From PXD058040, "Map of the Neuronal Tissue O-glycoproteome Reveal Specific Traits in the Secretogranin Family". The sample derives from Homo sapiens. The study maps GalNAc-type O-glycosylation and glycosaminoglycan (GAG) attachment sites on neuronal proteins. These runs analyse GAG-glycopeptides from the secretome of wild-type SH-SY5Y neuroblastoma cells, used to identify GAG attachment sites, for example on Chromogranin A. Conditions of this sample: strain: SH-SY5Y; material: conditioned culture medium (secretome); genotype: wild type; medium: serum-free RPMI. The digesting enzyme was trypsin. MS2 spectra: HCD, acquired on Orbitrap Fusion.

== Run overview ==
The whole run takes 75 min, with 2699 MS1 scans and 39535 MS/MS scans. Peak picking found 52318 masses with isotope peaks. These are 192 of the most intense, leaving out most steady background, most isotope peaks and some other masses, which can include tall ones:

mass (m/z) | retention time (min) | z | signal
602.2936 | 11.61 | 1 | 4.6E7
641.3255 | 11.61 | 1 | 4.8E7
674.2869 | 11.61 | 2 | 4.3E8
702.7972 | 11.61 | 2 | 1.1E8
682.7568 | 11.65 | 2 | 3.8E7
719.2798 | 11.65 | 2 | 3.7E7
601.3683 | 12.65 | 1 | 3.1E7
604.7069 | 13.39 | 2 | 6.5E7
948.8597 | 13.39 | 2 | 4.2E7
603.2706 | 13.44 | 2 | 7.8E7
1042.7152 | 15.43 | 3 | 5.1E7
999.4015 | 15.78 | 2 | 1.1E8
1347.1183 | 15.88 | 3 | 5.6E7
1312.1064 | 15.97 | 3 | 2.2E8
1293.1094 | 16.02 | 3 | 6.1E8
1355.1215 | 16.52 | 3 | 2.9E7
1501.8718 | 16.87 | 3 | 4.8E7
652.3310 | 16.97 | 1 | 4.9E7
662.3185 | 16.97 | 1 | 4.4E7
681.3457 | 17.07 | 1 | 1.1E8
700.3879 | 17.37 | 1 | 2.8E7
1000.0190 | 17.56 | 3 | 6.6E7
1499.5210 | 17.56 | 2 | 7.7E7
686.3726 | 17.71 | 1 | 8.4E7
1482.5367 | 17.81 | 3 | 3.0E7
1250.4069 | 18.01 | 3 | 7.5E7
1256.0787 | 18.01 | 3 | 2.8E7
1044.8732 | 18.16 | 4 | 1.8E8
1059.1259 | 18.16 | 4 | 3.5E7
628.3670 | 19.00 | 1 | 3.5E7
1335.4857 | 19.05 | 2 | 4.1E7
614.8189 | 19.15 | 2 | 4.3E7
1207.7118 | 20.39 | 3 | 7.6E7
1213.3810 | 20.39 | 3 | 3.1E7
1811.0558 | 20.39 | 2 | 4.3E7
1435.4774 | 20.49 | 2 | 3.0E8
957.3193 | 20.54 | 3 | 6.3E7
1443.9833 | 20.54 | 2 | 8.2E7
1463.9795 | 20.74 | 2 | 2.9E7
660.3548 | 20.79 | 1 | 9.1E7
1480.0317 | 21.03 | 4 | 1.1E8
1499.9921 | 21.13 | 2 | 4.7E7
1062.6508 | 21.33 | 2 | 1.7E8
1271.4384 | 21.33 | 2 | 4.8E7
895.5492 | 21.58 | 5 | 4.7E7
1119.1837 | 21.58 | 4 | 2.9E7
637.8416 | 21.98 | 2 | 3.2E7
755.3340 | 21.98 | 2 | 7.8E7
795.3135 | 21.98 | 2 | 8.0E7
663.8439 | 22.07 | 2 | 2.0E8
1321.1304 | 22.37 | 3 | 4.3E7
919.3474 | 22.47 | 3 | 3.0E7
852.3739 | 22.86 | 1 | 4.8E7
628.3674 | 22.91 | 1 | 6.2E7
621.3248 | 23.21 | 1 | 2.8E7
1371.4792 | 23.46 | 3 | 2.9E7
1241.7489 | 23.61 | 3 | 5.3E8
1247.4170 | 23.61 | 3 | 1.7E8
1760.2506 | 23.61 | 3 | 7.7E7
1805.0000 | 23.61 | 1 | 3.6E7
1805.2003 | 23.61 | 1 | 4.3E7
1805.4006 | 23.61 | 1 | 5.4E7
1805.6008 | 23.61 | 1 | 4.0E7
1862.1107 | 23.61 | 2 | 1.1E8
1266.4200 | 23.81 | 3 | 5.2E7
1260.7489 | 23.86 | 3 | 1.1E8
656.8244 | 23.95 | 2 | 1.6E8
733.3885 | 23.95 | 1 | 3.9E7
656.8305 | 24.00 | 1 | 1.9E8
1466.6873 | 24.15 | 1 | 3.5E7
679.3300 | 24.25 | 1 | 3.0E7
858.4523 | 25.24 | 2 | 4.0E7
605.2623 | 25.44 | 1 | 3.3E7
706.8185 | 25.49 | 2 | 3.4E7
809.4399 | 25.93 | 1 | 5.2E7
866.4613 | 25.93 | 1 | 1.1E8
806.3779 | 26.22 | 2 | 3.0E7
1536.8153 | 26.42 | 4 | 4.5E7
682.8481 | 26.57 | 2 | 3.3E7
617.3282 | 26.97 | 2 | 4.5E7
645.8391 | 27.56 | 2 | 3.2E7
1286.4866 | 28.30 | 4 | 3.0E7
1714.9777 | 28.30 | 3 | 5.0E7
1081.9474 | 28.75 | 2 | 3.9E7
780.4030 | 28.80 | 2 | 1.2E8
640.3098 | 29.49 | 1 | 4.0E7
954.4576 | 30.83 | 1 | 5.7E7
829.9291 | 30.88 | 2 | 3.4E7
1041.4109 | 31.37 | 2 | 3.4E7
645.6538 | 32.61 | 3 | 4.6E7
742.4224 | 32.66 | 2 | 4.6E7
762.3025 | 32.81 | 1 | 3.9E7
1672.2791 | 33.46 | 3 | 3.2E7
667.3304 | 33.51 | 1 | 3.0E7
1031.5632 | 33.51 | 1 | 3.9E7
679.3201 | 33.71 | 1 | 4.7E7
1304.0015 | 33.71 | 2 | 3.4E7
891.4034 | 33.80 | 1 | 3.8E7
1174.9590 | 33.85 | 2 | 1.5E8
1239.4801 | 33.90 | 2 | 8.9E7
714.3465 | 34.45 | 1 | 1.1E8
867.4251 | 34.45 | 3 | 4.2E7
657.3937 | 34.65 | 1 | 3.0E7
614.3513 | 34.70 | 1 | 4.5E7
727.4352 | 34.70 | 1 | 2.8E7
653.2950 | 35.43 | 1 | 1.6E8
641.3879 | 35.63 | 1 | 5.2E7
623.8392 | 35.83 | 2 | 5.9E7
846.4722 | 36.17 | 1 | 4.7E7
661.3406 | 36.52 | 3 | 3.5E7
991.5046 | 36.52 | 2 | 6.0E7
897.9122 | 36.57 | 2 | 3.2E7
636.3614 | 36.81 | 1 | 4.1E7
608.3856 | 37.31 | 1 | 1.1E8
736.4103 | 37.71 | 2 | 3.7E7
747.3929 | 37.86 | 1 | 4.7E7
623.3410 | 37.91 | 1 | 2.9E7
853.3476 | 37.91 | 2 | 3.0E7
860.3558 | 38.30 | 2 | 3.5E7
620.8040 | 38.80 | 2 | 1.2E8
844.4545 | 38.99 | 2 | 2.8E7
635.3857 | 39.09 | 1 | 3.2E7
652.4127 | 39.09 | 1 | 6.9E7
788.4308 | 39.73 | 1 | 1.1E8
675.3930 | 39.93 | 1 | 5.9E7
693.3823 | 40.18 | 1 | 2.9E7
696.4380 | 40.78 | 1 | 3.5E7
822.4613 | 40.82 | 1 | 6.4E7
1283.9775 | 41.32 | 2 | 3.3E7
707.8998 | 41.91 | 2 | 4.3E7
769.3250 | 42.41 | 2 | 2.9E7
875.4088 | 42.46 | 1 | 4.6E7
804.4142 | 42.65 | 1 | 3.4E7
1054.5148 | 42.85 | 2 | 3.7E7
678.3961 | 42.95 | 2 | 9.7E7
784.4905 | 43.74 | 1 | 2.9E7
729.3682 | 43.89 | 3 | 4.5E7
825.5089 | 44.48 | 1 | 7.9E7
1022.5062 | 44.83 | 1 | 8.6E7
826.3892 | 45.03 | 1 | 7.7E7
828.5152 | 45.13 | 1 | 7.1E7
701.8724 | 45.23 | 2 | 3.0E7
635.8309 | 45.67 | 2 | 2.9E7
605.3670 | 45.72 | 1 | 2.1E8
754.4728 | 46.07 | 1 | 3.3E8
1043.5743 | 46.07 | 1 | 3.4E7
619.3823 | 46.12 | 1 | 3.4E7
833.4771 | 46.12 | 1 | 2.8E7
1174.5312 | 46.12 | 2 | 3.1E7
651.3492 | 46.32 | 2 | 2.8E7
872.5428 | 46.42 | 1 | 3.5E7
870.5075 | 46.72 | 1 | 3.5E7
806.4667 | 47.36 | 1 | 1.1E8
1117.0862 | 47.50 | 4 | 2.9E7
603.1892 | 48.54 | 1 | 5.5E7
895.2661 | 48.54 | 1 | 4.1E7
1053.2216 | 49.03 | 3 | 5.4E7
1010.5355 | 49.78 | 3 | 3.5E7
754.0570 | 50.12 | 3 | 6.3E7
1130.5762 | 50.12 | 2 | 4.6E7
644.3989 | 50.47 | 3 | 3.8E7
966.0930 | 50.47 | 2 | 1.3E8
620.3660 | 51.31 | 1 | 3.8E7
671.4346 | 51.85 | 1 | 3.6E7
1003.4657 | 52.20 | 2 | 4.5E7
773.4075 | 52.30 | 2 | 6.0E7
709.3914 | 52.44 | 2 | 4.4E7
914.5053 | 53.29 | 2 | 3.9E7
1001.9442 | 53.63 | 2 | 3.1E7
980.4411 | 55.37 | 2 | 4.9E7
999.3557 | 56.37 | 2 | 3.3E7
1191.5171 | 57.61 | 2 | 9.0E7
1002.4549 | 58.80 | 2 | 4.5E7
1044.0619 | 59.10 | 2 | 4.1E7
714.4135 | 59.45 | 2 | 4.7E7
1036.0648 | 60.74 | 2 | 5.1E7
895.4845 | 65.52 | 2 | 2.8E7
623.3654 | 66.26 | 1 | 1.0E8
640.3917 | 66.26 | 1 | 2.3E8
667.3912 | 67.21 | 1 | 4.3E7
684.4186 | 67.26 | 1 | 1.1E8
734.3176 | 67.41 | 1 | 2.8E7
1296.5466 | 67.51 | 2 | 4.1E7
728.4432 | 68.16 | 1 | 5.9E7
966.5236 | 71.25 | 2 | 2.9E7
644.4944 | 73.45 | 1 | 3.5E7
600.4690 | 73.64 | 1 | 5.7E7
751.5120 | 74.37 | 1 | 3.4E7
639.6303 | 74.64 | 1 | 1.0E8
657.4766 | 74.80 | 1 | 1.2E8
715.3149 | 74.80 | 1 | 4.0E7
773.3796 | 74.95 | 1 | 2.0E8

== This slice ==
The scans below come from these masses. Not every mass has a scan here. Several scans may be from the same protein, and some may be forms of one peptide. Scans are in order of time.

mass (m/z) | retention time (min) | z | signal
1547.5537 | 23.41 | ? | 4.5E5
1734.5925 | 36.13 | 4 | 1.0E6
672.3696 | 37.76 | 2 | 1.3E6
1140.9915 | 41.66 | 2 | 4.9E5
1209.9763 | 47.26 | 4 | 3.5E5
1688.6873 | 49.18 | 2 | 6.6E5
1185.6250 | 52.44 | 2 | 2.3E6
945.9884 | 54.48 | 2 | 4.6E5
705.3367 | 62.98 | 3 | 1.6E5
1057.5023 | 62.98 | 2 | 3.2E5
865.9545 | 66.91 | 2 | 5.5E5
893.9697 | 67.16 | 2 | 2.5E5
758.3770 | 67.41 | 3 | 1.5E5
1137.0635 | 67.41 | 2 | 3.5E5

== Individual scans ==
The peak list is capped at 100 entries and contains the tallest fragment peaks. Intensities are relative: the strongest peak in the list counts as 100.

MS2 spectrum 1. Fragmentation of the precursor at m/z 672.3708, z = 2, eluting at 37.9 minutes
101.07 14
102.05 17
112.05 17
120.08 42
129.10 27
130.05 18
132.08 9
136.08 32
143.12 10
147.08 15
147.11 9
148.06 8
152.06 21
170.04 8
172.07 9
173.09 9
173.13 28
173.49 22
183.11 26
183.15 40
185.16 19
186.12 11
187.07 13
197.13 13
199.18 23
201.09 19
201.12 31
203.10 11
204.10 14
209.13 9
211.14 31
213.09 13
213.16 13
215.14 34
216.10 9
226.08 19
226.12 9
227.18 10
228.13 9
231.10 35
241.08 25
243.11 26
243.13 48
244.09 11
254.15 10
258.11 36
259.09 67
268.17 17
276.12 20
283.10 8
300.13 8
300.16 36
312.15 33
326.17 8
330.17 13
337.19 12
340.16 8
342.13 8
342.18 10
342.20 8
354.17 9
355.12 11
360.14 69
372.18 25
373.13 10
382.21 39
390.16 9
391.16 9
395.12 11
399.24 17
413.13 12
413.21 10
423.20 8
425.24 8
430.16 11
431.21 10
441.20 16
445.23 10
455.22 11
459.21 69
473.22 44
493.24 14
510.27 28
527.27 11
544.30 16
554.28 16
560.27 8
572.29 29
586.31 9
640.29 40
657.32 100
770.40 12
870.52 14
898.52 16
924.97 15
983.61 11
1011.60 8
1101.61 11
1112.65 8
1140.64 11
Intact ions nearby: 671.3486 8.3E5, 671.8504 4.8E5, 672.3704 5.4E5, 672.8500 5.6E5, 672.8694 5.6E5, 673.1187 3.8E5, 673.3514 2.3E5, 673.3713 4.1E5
Matches:
- IEVGRFPVLEGQ (confidence 65%)
- other (confidence 35%)
Protein: Sulfhydryl oxidase 1 (QSOX1, O00391), if the peptide is right
Fragment matches: 147.08: y1, 204.10: y2, 1101.61: y10, 243.13: b2, 342.20: b3, 898.52: b8, 1011.60: b9, 1140.64: b10, 130.05: y1-NH3, 187.07: y2-NH3, 215.14: a2, 870.52: a8, 983.61: a9, 1112.65: a10, 101.07: Imm-Q, 102.05: Imm-E, 120.08: Imm-F

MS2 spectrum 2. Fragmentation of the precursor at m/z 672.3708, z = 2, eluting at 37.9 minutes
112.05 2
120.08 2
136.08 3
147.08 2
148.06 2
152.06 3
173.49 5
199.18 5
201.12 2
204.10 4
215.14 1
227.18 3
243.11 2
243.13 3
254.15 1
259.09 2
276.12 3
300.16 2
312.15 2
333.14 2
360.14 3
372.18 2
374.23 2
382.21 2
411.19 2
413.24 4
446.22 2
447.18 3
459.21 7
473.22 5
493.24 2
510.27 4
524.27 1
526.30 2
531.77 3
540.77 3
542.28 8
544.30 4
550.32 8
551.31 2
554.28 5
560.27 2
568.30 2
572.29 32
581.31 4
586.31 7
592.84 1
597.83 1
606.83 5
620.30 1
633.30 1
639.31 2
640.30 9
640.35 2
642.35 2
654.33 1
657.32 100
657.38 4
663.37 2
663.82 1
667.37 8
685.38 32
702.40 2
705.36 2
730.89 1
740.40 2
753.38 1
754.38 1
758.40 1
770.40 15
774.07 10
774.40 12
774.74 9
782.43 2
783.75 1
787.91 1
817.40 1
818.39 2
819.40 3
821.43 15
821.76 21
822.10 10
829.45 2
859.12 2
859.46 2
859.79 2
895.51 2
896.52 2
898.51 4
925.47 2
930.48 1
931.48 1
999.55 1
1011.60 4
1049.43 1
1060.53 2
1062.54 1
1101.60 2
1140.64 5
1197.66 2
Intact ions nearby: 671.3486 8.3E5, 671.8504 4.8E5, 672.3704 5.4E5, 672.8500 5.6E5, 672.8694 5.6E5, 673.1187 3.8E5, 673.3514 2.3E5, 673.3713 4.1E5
Matches:
- IEVGRFPVLEGQ (confidence 45%)
- other (confidence 55%)
Protein: Sulfhydryl oxidase 1 (QSOX1, O00391), if the peptide is right
Fragment matches: 147.08: y1, 204.10: y2, 333.14: y3, 446.22: y4, 642.35: y6, 1101.60: y10, 551.31: y10^2+, 243.13: b2, 702.40: b6, 898.51: b8, 1011.60: b9, 1140.64: b10, 1197.66: b11, 215.14: a2, 663.37: precursor-H2O^2+, 120.08: Imm-F

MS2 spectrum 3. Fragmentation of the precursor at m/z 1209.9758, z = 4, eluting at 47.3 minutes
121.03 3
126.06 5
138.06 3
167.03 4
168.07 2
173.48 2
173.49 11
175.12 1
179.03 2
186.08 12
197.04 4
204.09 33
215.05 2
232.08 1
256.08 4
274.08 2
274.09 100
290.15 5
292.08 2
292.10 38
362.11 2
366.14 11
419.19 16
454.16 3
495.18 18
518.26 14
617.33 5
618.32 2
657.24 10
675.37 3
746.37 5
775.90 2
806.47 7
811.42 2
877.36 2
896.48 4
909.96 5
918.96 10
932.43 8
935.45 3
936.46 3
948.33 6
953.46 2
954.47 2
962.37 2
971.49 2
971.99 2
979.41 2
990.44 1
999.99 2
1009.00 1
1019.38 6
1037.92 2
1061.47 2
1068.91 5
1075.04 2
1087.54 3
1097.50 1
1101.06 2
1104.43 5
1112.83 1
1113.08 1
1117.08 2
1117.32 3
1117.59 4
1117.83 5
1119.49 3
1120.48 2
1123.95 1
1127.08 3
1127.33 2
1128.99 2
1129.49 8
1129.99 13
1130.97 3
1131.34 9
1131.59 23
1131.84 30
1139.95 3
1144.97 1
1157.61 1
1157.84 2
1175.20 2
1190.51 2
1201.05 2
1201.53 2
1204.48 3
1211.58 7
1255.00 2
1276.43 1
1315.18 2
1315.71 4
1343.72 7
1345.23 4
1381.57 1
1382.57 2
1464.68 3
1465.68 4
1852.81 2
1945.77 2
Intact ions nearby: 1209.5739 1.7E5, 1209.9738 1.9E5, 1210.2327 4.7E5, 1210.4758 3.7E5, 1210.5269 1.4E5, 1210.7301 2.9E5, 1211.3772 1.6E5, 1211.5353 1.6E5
Matches: none found

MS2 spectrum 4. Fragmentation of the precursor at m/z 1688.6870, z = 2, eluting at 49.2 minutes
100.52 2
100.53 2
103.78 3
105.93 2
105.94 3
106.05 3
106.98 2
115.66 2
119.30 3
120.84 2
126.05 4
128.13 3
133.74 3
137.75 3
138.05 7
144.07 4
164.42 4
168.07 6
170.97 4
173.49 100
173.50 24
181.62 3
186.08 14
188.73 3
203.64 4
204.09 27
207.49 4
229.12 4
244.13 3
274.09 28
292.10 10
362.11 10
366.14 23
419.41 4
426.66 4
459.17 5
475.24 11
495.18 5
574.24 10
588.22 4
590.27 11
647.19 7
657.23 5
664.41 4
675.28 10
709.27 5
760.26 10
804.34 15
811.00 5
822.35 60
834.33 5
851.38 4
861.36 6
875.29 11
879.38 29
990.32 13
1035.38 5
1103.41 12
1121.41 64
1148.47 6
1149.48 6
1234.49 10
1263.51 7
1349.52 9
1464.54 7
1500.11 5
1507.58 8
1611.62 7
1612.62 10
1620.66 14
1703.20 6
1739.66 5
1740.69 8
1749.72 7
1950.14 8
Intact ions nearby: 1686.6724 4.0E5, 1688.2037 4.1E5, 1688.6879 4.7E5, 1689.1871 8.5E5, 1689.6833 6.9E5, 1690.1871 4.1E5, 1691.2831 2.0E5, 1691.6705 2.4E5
Matches: no reliable match

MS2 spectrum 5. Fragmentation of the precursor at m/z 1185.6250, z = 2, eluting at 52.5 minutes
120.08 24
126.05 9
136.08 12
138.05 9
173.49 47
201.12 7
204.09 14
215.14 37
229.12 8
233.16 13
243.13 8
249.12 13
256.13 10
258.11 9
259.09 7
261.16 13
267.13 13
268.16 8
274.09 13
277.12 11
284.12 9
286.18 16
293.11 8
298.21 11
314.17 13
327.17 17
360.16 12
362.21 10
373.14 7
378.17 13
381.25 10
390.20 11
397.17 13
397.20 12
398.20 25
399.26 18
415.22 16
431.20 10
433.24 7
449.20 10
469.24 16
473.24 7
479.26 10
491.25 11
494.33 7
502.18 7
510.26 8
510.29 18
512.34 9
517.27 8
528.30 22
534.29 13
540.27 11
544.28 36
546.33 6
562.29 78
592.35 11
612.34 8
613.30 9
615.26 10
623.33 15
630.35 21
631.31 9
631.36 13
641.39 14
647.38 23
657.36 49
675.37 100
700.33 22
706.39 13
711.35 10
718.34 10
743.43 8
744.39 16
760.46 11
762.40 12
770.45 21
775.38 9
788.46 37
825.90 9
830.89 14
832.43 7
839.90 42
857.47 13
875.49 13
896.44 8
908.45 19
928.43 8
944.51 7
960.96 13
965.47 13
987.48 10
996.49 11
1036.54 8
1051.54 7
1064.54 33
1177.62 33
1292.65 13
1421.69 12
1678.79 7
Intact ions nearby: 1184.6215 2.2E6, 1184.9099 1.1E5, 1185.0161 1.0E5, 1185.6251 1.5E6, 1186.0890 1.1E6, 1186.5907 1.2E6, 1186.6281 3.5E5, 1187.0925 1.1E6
Matches:
- AELHRPQALVFSASGMIATNTR (confidence 45%)
- other (confidence 55%)
Protein: Bridge-like lipid transfer protein family member 3A (BLTP3A, Q6BDS2), if the peptide is right
Fragment matches: 390.20: y3, 491.25: y4, 562.29: y5, 675.37: y6, 314.17: b3, 832.43: b7, 473.24: y4-H2O, 544.28: y5-H2O, 657.36: y6-H2O, 623.33: b11-NH3^2+, 1678.79: b16-NH3, 839.90: b16-NH3^2+, 896.44: b17-NH3^2+, 286.18: a3, 120.08: Imm-F

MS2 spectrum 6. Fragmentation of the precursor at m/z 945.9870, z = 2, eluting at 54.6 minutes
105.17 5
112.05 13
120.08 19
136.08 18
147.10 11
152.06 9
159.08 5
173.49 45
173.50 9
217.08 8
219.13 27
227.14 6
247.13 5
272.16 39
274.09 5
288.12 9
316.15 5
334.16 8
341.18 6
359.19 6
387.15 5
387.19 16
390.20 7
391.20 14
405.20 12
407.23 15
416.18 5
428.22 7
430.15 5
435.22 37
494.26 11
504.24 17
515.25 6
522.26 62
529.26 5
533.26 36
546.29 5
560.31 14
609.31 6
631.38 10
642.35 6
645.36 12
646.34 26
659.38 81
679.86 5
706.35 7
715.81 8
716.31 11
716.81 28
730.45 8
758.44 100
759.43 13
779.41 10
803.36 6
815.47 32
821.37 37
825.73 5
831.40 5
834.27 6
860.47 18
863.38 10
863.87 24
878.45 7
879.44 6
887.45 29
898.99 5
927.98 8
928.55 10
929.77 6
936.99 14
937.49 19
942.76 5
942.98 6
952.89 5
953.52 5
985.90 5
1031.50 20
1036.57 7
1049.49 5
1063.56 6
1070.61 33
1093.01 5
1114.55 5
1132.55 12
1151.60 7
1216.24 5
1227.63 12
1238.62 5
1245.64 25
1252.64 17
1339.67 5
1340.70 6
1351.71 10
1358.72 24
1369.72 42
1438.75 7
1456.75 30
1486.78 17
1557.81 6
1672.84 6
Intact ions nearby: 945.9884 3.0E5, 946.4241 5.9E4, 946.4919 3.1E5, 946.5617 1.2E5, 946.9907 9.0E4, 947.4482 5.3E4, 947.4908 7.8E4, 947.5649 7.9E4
Matches:
- SALYSPSDPLTLLQADTV (confidence 99%)
Protein: Sulfhydryl oxidase 1 (QSOX1, O00391)
Fragment matches: 219.13: y2, 334.16: y3, 405.20: y4, 533.26: y5, 646.34: y6, 759.43: y7, 860.47: y8, 1070.61: y10, 1369.72: y13, 1456.75: y14, 159.08: b2, 272.16: b3, 435.22: b4, 522.26: b5, 706.35: b7, 821.37: b8, 1031.50: b10, 1132.55: b11, 1245.64: b12, 1358.72: b13, 1486.78: b14, 1557.81: b15, 1672.84: b16, 316.15: y3-H2O, 387.19: y4-H2O, 515.25: y5-H2O, 1351.71: y13-H2O, 1438.75: y14-H2O, 504.24: b5-H2O, 803.36: b8-H2O, 1227.63: b12-H2O, 1340.70: b13-H2O, 407.23: a4, 494.26: a5, 936.99: precursor-H2O^2+, 217.08: int DT, 288.12: int ADT, 387.15: int SPSD, 416.18: int QADT, 428.22: int LQAD, 136.08: Imm-Y, 937.49: precursor-H2O^2+ M+1

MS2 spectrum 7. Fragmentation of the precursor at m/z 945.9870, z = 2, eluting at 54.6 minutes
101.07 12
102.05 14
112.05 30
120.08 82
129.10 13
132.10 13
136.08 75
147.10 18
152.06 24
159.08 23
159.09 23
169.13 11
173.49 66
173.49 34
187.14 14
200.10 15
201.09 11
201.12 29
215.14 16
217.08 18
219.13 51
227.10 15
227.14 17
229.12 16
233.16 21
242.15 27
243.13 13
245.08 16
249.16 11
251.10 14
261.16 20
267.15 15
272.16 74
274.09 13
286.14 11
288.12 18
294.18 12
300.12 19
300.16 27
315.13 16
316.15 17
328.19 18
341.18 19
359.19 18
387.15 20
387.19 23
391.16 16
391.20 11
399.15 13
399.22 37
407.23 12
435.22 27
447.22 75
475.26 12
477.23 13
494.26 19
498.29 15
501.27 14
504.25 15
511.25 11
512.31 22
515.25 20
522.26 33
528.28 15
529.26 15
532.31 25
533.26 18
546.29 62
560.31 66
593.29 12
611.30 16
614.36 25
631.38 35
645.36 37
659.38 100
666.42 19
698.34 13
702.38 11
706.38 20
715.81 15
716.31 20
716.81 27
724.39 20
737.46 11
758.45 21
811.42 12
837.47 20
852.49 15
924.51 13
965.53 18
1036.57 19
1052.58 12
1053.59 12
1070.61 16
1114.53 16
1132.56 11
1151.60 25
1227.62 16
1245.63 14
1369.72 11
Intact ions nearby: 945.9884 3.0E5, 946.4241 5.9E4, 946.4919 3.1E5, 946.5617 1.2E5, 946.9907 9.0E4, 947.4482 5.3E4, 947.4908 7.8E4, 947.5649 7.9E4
The same precursor as scan 6 and at about the same time. The peaks in common include scan 6's b4, b5, b11, b12, y2, y5, y10 and y13.
Matches:
- SALYSPSDPLTLLQADTV (confidence 99%)
Protein: Sulfhydryl oxidase 1 (QSOX1, O00391)
Fragment matches: 219.13: y2, 533.26: y5, 1070.61: y10, 1369.72: y13, 159.08: b2, 272.16: b3, 435.22: b4, 522.26: b5, 1132.56: b11, 1245.63: b12, 201.12: y2-H2O, 316.15: y3-H2O, 387.19: y4-H2O, 515.25: y5-H2O, 1053.59: y10-NH3, 504.25: b5-H2O, 1114.53: b11-H2O, 1227.62: b12-H2O, 407.23: a4, 494.26: a5, 288.12: int ADT, 300.12: int PSD, 315.13: int QAD, 387.15: int SPSD, 611.30: int PSDPLT, 666.42: int PLTLLQ, 101.07: Imm-Q, 136.08: Imm-Y

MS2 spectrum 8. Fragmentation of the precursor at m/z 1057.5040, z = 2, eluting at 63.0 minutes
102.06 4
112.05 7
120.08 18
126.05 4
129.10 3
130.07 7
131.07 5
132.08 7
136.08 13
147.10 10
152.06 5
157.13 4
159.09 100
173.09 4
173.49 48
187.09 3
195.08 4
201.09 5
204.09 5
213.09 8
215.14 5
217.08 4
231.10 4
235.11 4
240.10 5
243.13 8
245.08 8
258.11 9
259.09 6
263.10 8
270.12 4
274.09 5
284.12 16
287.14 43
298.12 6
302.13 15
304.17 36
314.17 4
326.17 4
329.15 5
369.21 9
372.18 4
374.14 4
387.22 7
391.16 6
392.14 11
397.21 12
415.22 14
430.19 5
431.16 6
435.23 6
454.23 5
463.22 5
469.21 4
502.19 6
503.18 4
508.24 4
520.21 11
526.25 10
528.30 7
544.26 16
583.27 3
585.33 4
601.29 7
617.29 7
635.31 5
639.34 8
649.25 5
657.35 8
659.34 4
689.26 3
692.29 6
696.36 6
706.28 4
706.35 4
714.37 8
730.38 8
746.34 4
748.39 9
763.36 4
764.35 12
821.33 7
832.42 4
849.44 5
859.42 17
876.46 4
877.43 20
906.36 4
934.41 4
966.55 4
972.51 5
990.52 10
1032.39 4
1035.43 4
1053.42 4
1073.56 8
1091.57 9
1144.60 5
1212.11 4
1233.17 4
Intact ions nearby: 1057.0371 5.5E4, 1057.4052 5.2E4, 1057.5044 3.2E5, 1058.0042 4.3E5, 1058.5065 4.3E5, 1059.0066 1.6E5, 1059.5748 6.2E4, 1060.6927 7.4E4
Matches:
- ETAIELGYLTAEQFDEWV (confidence 99%)
Protein: Fumarate hydratase, mitochondrial (FH, P07954)
Fragment matches: 304.17: y2, 231.10: b2, 302.13: b3, 415.22: b4, 544.26: b5, 657.35: b6, 714.37: b7, 877.43: b8, 990.52: b9, 1091.57: b10, 213.09: b2-H2O, 284.12: b3-H2O, 397.21: b4-H2O, 526.25: b5-H2O, 639.34: b6-H2O, 696.36: b7-H2O, 859.42: b8-H2O, 972.51: b9-H2O, 1073.56: b10-H2O, 1144.60: b11-H2O, 102.06: a1, 387.22: a4, 849.44: a8, 173.09: int TA, 201.09: int AE, 215.14: int LT, 217.08: int DE-CO, 235.11: int FD-CO, 240.10: int EQ-H2O, 243.13: int IE, 245.08: int DE, 258.11: int EQ, 263.10: int FD, 314.17: int AIE, 329.15: int AEQ, 374.14: int FDE-H2O, 391.16: int QFD, 392.14: int FDE, 430.19: int TAEQ, 431.16: int DEW, 435.23: int GYLT, 463.22: int ELGY, 520.21: int EQFD, 120.08: Imm-F, 136.08: Imm-Y, 159.09: Imm-W

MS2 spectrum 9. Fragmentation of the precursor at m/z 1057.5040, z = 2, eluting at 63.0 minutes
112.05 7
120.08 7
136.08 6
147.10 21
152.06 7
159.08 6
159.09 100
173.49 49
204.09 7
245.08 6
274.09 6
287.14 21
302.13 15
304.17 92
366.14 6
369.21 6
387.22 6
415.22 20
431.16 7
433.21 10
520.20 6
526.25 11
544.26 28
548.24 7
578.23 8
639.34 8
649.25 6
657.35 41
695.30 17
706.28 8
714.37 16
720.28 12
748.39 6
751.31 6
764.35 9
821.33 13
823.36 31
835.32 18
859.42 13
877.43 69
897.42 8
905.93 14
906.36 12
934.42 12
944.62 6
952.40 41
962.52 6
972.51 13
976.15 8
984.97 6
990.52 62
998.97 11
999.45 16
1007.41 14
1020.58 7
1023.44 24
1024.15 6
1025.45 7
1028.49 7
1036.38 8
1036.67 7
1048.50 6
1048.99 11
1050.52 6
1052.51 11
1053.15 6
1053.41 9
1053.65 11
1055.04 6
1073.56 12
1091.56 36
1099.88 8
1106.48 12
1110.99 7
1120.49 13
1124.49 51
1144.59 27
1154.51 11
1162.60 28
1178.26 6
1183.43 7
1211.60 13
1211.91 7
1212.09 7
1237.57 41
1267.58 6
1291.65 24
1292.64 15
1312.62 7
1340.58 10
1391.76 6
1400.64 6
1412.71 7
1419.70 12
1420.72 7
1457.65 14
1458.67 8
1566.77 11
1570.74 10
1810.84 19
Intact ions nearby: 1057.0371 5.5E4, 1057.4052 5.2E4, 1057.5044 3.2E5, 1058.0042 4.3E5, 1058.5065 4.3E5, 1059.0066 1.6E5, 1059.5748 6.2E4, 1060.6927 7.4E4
Same precursor as scan 8 and at about the same time. Recurring here: scan 8's b4, b5, b6, b7, b8, b9, b10 and y2.
Matches:
- ETAIELGYLTAEQFDEWV (confidence 99%)
Protein: Fumarate hydratase, mitochondrial (FH, P07954)
Fragment matches: 304.17: y2, 433.21: y3, 548.24: y4, 695.30: y5, 823.36: y6, 952.40: y7, 1023.44: y8, 1124.49: y9, 1237.57: y10, 1400.64: y11, 1457.65: y12, 1570.74: y13, 302.13: b3, 415.22: b4, 544.26: b5, 657.35: b6, 714.37: b7, 877.43: b8, 990.52: b9, 1091.56: b10, 1162.60: b11, 1291.65: b12, 1419.70: b13, 1566.77: b14, 1810.84: b16, 1106.48: y9-H2O, 526.25: b5-H2O, 639.34: b6-H2O, 859.42: b8-H2O, 972.51: b9-H2O, 1073.56: b10-H2O, 1144.59: b11-H2O, 387.22: a4, 962.52: a9, 1048.50: precursor-H2O^2+, 1048.99: precursor-NH3^2+, 245.08: int DE, 431.16: int DEW, 520.20: int EQFD, 578.23: int FDEW, 120.08: Imm-F, 136.08: Imm-Y, 159.09: Imm-W

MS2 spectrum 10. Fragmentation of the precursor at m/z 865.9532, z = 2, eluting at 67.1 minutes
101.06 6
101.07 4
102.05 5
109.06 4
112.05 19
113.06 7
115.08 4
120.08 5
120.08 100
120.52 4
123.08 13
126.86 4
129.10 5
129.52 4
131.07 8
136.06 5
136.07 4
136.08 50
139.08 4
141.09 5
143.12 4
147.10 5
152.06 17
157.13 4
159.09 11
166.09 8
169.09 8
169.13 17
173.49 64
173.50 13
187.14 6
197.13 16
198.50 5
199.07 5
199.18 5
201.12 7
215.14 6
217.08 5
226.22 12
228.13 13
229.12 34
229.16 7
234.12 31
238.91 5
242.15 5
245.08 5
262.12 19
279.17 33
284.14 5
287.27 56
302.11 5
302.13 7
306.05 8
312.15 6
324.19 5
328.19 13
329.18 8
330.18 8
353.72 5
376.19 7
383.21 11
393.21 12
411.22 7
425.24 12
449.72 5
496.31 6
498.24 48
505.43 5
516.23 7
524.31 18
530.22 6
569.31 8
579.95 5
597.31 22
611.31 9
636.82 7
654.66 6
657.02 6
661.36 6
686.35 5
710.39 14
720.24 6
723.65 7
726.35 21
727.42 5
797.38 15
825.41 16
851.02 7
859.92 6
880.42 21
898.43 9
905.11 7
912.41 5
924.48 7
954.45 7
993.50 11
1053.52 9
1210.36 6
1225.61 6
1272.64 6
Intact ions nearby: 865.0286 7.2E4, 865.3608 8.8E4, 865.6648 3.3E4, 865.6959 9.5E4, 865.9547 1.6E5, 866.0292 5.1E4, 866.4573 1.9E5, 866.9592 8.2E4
Matches:
- LDVPVWDVEATLNFL (confidence 99%)
Protein: Sulfhydryl oxidase 1 (QSOX1, O00391)
Fragment matches: 279.17: y2, 393.21: y3, 229.12: b2, 328.19: b3, 425.24: b4, 524.31: b5, 710.39: b6, 825.41: b7, 924.48: b8, 1053.52: b9, 1225.61: b11, 376.19: y3-NH3, 661.36: y6-NH3, 201.12: a2, 496.31: a5, 302.13: int EAT, 312.15: int DVP, 329.18: int TLN, 383.21: int PVW, 411.22: int DVPV, 498.24: int PVWD, 530.22: int WDVE, 597.31: int PVWDV, 726.35: int PVWDVE, 102.05: Imm-E, 120.08: Imm-F, 159.09: Imm-W

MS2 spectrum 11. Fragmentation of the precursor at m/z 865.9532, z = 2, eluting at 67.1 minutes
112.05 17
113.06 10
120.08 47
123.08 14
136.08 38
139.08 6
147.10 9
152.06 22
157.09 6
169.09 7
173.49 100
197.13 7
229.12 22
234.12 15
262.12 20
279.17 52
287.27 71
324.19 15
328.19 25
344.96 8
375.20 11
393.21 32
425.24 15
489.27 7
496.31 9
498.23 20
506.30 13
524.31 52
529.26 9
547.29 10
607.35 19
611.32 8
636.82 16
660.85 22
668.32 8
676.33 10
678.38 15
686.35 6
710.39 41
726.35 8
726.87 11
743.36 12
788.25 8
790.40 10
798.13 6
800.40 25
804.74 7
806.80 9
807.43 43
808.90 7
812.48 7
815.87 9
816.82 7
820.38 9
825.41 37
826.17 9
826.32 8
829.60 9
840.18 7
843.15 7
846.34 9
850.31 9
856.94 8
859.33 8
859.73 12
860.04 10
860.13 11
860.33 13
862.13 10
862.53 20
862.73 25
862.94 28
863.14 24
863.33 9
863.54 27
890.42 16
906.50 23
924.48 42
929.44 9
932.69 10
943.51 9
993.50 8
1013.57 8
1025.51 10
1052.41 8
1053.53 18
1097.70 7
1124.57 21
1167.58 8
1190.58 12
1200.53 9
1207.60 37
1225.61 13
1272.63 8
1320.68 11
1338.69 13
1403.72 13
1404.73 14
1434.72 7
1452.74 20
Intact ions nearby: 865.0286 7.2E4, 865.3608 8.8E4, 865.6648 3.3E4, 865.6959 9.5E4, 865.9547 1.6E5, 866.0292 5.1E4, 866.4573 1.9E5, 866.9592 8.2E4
The same precursor as scan 10 and at about the same time. Recurring here: that scan's b5, b6, b7, b8, b9, b11, y2 and y3.
Matches:
- LDVPVWDVEATLNFL (confidence 99%)
Protein: Sulfhydryl oxidase 1 (QSOX1, O00391)
Fragment matches: 279.17: y2, 393.21: y3, 506.30: y4, 607.35: y5, 678.38: y6, 807.43: y7, 906.50: y8, 1207.60: y10, 1403.72: y12, 229.12: b2, 328.19: b3, 425.24: b4, 524.31: b5, 710.39: b6, 825.41: b7, 924.48: b8, 1053.53: b9, 1124.57: b10, 1225.61: b11, 1338.69: b12, 1452.74: b13, 375.20: y3-H2O, 489.27: y4-NH3, 790.40: y7-NH3, 1190.58: y10-NH3, 1320.68: b12-H2O, 1434.72: b13-H2O, 496.31: a5, 856.94: precursor-H2O^2+, 197.13: int VP, 234.12: int NF-CO, 262.12: int NF, 498.23: int PVWD, 726.35: int PVWDVE, 120.08: Imm-F, 1404.73: y12 M+1

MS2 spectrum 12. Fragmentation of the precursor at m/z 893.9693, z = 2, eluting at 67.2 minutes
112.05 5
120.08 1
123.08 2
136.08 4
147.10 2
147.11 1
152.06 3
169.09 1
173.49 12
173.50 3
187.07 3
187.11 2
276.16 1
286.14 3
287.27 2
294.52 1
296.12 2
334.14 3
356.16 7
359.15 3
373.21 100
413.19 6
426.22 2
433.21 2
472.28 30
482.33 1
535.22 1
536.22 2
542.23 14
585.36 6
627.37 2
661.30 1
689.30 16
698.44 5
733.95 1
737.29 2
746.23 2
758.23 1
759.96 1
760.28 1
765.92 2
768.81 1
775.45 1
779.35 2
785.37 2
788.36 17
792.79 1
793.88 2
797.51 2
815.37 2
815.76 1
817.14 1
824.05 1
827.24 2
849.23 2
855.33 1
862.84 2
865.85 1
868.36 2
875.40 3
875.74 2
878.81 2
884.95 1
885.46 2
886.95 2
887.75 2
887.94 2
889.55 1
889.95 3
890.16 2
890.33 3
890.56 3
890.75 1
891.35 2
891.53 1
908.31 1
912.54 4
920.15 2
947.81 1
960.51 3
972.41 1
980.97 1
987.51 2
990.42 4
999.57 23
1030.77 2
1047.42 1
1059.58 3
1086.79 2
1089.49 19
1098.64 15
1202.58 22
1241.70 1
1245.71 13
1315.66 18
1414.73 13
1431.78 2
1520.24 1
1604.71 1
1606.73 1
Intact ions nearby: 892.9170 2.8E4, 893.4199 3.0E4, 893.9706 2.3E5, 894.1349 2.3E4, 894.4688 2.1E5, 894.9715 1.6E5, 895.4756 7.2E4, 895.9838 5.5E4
Matches:
- C(+39.99)LVGEFVSDVLLVPEK (confidence 75%)
- other (confidence 25%)
Protein: Amyloid beta precursor like protein 2 (APLP2, Q06481), if the peptide is right
Fragment matches: 147.11: y1, 276.16: y2, 373.21: y3, 472.28: y4, 585.36: y5, 698.44: y6, 797.51: y7, 912.54: y8, 999.57: y9, 1098.64: y10, 1245.71: y11, 1431.78: y13, 765.92: y14^2+, 356.16: b3, 413.19: b4, 542.23: b5, 689.30: b6, 788.36: b7, 875.40: b8, 990.42: b9, 1089.49: b10, 1202.58: b11, 1315.66: b12, 1414.73: b13, 972.41: b9-H2O, 661.30: a6, 885.46: precursor-NH3^2+, 187.07: int GE, 187.11: int VS, 286.14: int VGE, 334.14: int GEF, 433.21: int VGEF, 120.08: Imm-F

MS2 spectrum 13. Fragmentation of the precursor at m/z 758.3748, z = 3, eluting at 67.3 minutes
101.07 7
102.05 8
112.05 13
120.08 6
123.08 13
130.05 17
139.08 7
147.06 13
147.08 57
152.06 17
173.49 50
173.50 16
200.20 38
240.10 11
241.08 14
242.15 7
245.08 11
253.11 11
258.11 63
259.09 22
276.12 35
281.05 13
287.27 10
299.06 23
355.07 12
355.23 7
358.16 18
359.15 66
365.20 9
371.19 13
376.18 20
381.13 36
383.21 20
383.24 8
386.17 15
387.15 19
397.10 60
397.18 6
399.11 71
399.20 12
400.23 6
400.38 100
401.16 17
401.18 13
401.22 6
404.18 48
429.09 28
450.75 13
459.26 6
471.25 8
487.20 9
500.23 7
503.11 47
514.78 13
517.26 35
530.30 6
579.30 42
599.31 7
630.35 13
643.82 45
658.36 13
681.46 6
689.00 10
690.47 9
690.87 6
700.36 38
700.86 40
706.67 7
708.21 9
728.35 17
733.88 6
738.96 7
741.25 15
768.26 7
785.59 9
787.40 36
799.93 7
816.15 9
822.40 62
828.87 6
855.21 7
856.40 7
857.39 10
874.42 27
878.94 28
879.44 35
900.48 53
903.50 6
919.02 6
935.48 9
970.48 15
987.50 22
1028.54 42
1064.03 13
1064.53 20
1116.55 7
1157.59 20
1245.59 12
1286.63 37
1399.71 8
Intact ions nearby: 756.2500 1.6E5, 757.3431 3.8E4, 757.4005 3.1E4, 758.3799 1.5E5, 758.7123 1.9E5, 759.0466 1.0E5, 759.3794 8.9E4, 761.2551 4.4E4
Matches:
- VPYVAQEIQEEIDELLQEQ (confidence 99%)
Protein: Amyloid beta precursor like protein 2 (APLP2, Q06481)
Fragment matches: 147.08: y1, 276.12: y2, 404.18: y3, 517.26: y4, 630.35: y5, 874.42: y7, 987.50: y8, 1116.55: y9, 1245.59: y10, 459.26: b4, 530.30: b5, 658.36: b6, 787.40: b7, 900.48: b8, 1028.54: b9, 1157.59: b10, 1286.63: b11, 1399.71: b12, 130.05: y1-NH3, 258.11: y2-H2O, 259.09: y2-NH3, 386.17: y3-H2O, 387.15: y3-NH3, 500.23: y4-NH3, 856.40: y7-H2O, 857.39: y7-NH3, 970.48: y8-NH3, 355.23: int LLQ, 358.16: int EID, 371.19: int QEI, 471.25: int IDEL, 487.20: int EEID, 101.07: Imm-Q, 102.05: Imm-E

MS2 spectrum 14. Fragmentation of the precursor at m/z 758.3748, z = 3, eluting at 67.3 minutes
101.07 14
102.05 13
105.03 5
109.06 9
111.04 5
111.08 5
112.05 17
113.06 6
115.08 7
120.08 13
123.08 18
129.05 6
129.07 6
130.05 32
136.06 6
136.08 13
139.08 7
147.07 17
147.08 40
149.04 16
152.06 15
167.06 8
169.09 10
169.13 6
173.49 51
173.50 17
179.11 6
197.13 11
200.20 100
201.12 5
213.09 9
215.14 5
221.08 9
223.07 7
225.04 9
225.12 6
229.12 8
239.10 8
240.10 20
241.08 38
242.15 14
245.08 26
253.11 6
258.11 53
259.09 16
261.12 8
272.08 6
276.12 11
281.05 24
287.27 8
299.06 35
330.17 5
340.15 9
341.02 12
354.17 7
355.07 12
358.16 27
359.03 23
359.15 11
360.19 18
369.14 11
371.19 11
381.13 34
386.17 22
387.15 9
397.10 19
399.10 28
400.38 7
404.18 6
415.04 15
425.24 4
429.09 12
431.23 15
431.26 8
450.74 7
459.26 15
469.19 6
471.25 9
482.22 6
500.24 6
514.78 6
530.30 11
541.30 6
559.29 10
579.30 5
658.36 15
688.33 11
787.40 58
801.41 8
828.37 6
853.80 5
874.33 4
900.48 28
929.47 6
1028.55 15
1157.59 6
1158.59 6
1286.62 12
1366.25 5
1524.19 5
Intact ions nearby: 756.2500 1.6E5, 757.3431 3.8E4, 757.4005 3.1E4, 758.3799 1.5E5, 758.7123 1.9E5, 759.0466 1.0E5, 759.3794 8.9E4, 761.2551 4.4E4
Same precursor as scan 13 and at about the same time. The peaks in common include that scan's b7, b8, b9, b10, b11, y1, y2 and y3.
Matches:
- VPYVAQEIQEEIDELLQEQ (confidence 99%)
Protein: Amyloid beta precursor like protein 2 (APLP2, Q06481)
Fragment matches: 147.08: y1, 276.12: y2, 404.18: y3, 197.13: b2, 360.19: b3, 459.26: b4, 530.30: b5, 658.36: b6, 787.40: b7, 900.48: b8, 1028.55: b9, 1157.59: b10, 1286.62: b11, 129.07: y1-H2O, 130.05: y1-NH3, 258.11: y2-H2O, 259.09: y2-NH3, 386.17: y3-H2O, 387.15: y3-NH3, 500.24: y4-NH3, 169.13: a2, 431.26: a4, 340.15: int EID-H2O, 358.16: int EID, 371.19: int QEI, 431.23: int PYVA, 471.25: int IDEL, 559.29: int PYVAQ, 688.33: int PYVAQE, 101.07: Imm-Q, 102.05: Imm-E, 136.08: Imm-Y, 1158.59: b10 M+1

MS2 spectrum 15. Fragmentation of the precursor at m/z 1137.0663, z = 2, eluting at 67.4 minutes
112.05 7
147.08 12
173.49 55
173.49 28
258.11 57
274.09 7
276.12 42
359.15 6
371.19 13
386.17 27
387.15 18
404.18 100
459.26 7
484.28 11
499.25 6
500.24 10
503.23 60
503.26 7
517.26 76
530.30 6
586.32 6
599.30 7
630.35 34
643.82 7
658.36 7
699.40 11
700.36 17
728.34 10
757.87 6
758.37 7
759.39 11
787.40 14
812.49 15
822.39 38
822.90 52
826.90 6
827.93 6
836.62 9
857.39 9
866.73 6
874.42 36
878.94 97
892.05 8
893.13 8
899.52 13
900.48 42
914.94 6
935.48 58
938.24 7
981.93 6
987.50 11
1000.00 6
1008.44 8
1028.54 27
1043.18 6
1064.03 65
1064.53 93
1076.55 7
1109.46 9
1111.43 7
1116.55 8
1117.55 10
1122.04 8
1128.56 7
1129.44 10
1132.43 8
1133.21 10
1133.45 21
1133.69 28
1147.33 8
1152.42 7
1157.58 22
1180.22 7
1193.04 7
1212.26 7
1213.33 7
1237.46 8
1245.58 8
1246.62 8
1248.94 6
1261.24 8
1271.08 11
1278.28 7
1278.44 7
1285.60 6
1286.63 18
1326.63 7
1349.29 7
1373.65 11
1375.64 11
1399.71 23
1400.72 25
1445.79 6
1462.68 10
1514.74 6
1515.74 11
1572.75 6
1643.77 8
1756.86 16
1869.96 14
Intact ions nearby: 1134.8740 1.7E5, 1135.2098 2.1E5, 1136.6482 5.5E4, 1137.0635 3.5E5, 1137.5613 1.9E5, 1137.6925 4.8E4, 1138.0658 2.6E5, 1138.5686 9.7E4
Same neutral mass as scan 13, at another charge and at about the same time. The peaks in common include scan 13's y2, y3, y4, y5, y7, y8, y9 and y10.
Matches:
- VPYVAQEIQEEIDELLQEQ (confidence 98%)
Protein: Amyloid beta precursor like protein 2 (APLP2, Q06481)
Fragment matches: 147.08: y1, 276.12: y2, 404.18: y3, 517.26: y4, 630.35: y5, 759.39: y6, 874.42: y7, 987.50: y8, 1116.55: y9, 1245.58: y10, 1373.65: y11, 459.26: b4, 530.30: b5, 658.36: b6, 787.40: b7, 900.48: b8, 1028.54: b9, 1157.58: b10, 1286.63: b11, 1399.71: b12, 1514.74: b13, 1643.77: b14, 1756.86: b15, 1869.96: b16, 258.11: y2-H2O, 386.17: y3-H2O, 387.15: y3-NH3, 499.25: y4-H2O, 500.24: y4-NH3, 857.39: y7-NH3, 371.19: int QEI, 484.28: int ELLQ, 1117.55: y9 M+1, 1400.72: b12 M+1, 1515.74: b13 M+1

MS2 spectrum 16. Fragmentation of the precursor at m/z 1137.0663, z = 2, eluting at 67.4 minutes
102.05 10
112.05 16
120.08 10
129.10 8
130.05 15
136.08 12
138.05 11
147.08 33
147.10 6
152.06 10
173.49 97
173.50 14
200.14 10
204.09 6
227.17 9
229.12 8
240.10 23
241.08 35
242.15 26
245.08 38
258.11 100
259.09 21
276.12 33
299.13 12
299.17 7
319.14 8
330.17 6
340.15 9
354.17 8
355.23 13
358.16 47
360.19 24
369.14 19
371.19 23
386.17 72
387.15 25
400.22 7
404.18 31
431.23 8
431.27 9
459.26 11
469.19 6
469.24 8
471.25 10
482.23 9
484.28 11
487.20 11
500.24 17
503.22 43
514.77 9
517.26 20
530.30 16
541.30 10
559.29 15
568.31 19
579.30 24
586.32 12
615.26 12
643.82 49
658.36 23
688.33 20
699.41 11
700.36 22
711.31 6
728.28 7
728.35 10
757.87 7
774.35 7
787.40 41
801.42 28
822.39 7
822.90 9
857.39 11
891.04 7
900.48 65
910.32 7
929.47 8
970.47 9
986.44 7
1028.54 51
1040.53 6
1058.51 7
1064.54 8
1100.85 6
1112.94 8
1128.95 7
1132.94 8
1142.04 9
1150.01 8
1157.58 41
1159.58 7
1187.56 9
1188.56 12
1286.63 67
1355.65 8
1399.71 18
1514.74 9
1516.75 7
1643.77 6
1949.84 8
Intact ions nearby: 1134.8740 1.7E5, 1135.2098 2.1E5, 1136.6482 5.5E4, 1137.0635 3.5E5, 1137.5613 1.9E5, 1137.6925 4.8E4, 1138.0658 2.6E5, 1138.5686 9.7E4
Same precursor as scan 15 and at about the same time. The peaks in common include that scan's b11, b12, b13, b14, y1, y2, y3 and y4.
Matches:
- VPYVAQEIQEEIDELLQEQ (confidence 95%)
Protein: Amyloid beta precursor like protein 2 (APLP2, Q06481)
Fragment matches: 147.08: y1, 276.12: y2, 404.18: y3, 517.26: y4, 360.19: b3, 459.26: b4, 530.30: b5, 658.36: b6, 787.40: b7, 900.48: b8, 1028.54: b9, 1157.58: b10, 1286.63: b11, 1399.71: b12, 1514.74: b13, 1643.77: b14, 130.05: y1-NH3, 258.11: y2-H2O, 259.09: y2-NH3, 386.17: y3-H2O, 387.15: y3-NH3, 500.24: y4-NH3, 857.39: y7-NH3, 970.47: y8-NH3, 431.27: a4, 227.17: int LL, 229.12: int ID, 242.15: int IQ, 245.08: int DE, 299.17: int VAQ, 340.15: int EID-H2O, 355.23: int LLQ, 358.16: int EID, 371.19: int QEI, 431.23: int PYVA, 471.25: int IDEL, 484.28: int ELLQ, 487.20: int EEID, 559.29: int PYVAQ, 688.33: int PYVAQE, 102.05: Imm-E, 136.08: Imm-Y

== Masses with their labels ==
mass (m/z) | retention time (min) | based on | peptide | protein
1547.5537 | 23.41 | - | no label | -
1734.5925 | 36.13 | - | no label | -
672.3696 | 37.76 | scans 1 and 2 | IEVGRFPVLEGQ (uncertain) | QSOX1, if the peptide is right
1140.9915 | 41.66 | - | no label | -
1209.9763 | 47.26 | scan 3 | no label | -
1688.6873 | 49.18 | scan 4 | no label | -
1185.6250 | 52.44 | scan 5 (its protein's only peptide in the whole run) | AELHRPQALVFSASGMIATNTR (only a guess) | BLTP3A, if the peptide is right (rests on one peptide)
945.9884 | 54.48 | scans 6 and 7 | SALYSPSDPLTLLQADTV | QSOX1
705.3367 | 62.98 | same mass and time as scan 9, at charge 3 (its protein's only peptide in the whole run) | ETAIELGYLTAEQFDEWV | FH (rests on one peptide)
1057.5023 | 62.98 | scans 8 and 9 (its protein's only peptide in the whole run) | ETAIELGYLTAEQFDEWV | FH (rests on one peptide)
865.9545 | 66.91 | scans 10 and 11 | LDVPVWDVEATLNFL | QSOX1
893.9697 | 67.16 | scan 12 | C(+39.99)LVGEFVSDVLLVPEK (uncertain) | APLP2, if the peptide is right
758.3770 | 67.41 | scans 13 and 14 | VPYVAQEIQEEIDELLQEQ | APLP2
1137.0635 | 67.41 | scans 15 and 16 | VPYVAQEIQEEIDELLQEQ | APLP2

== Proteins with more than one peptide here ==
- Scans 6, 7, 10 and 11: 2 peptides of Sulfhydryl oxidase 1 (QSOX1, O00391). These scans cover residues 33-50 and 517-531 of its 747 residues. Scans 1 and 2 may belong here too.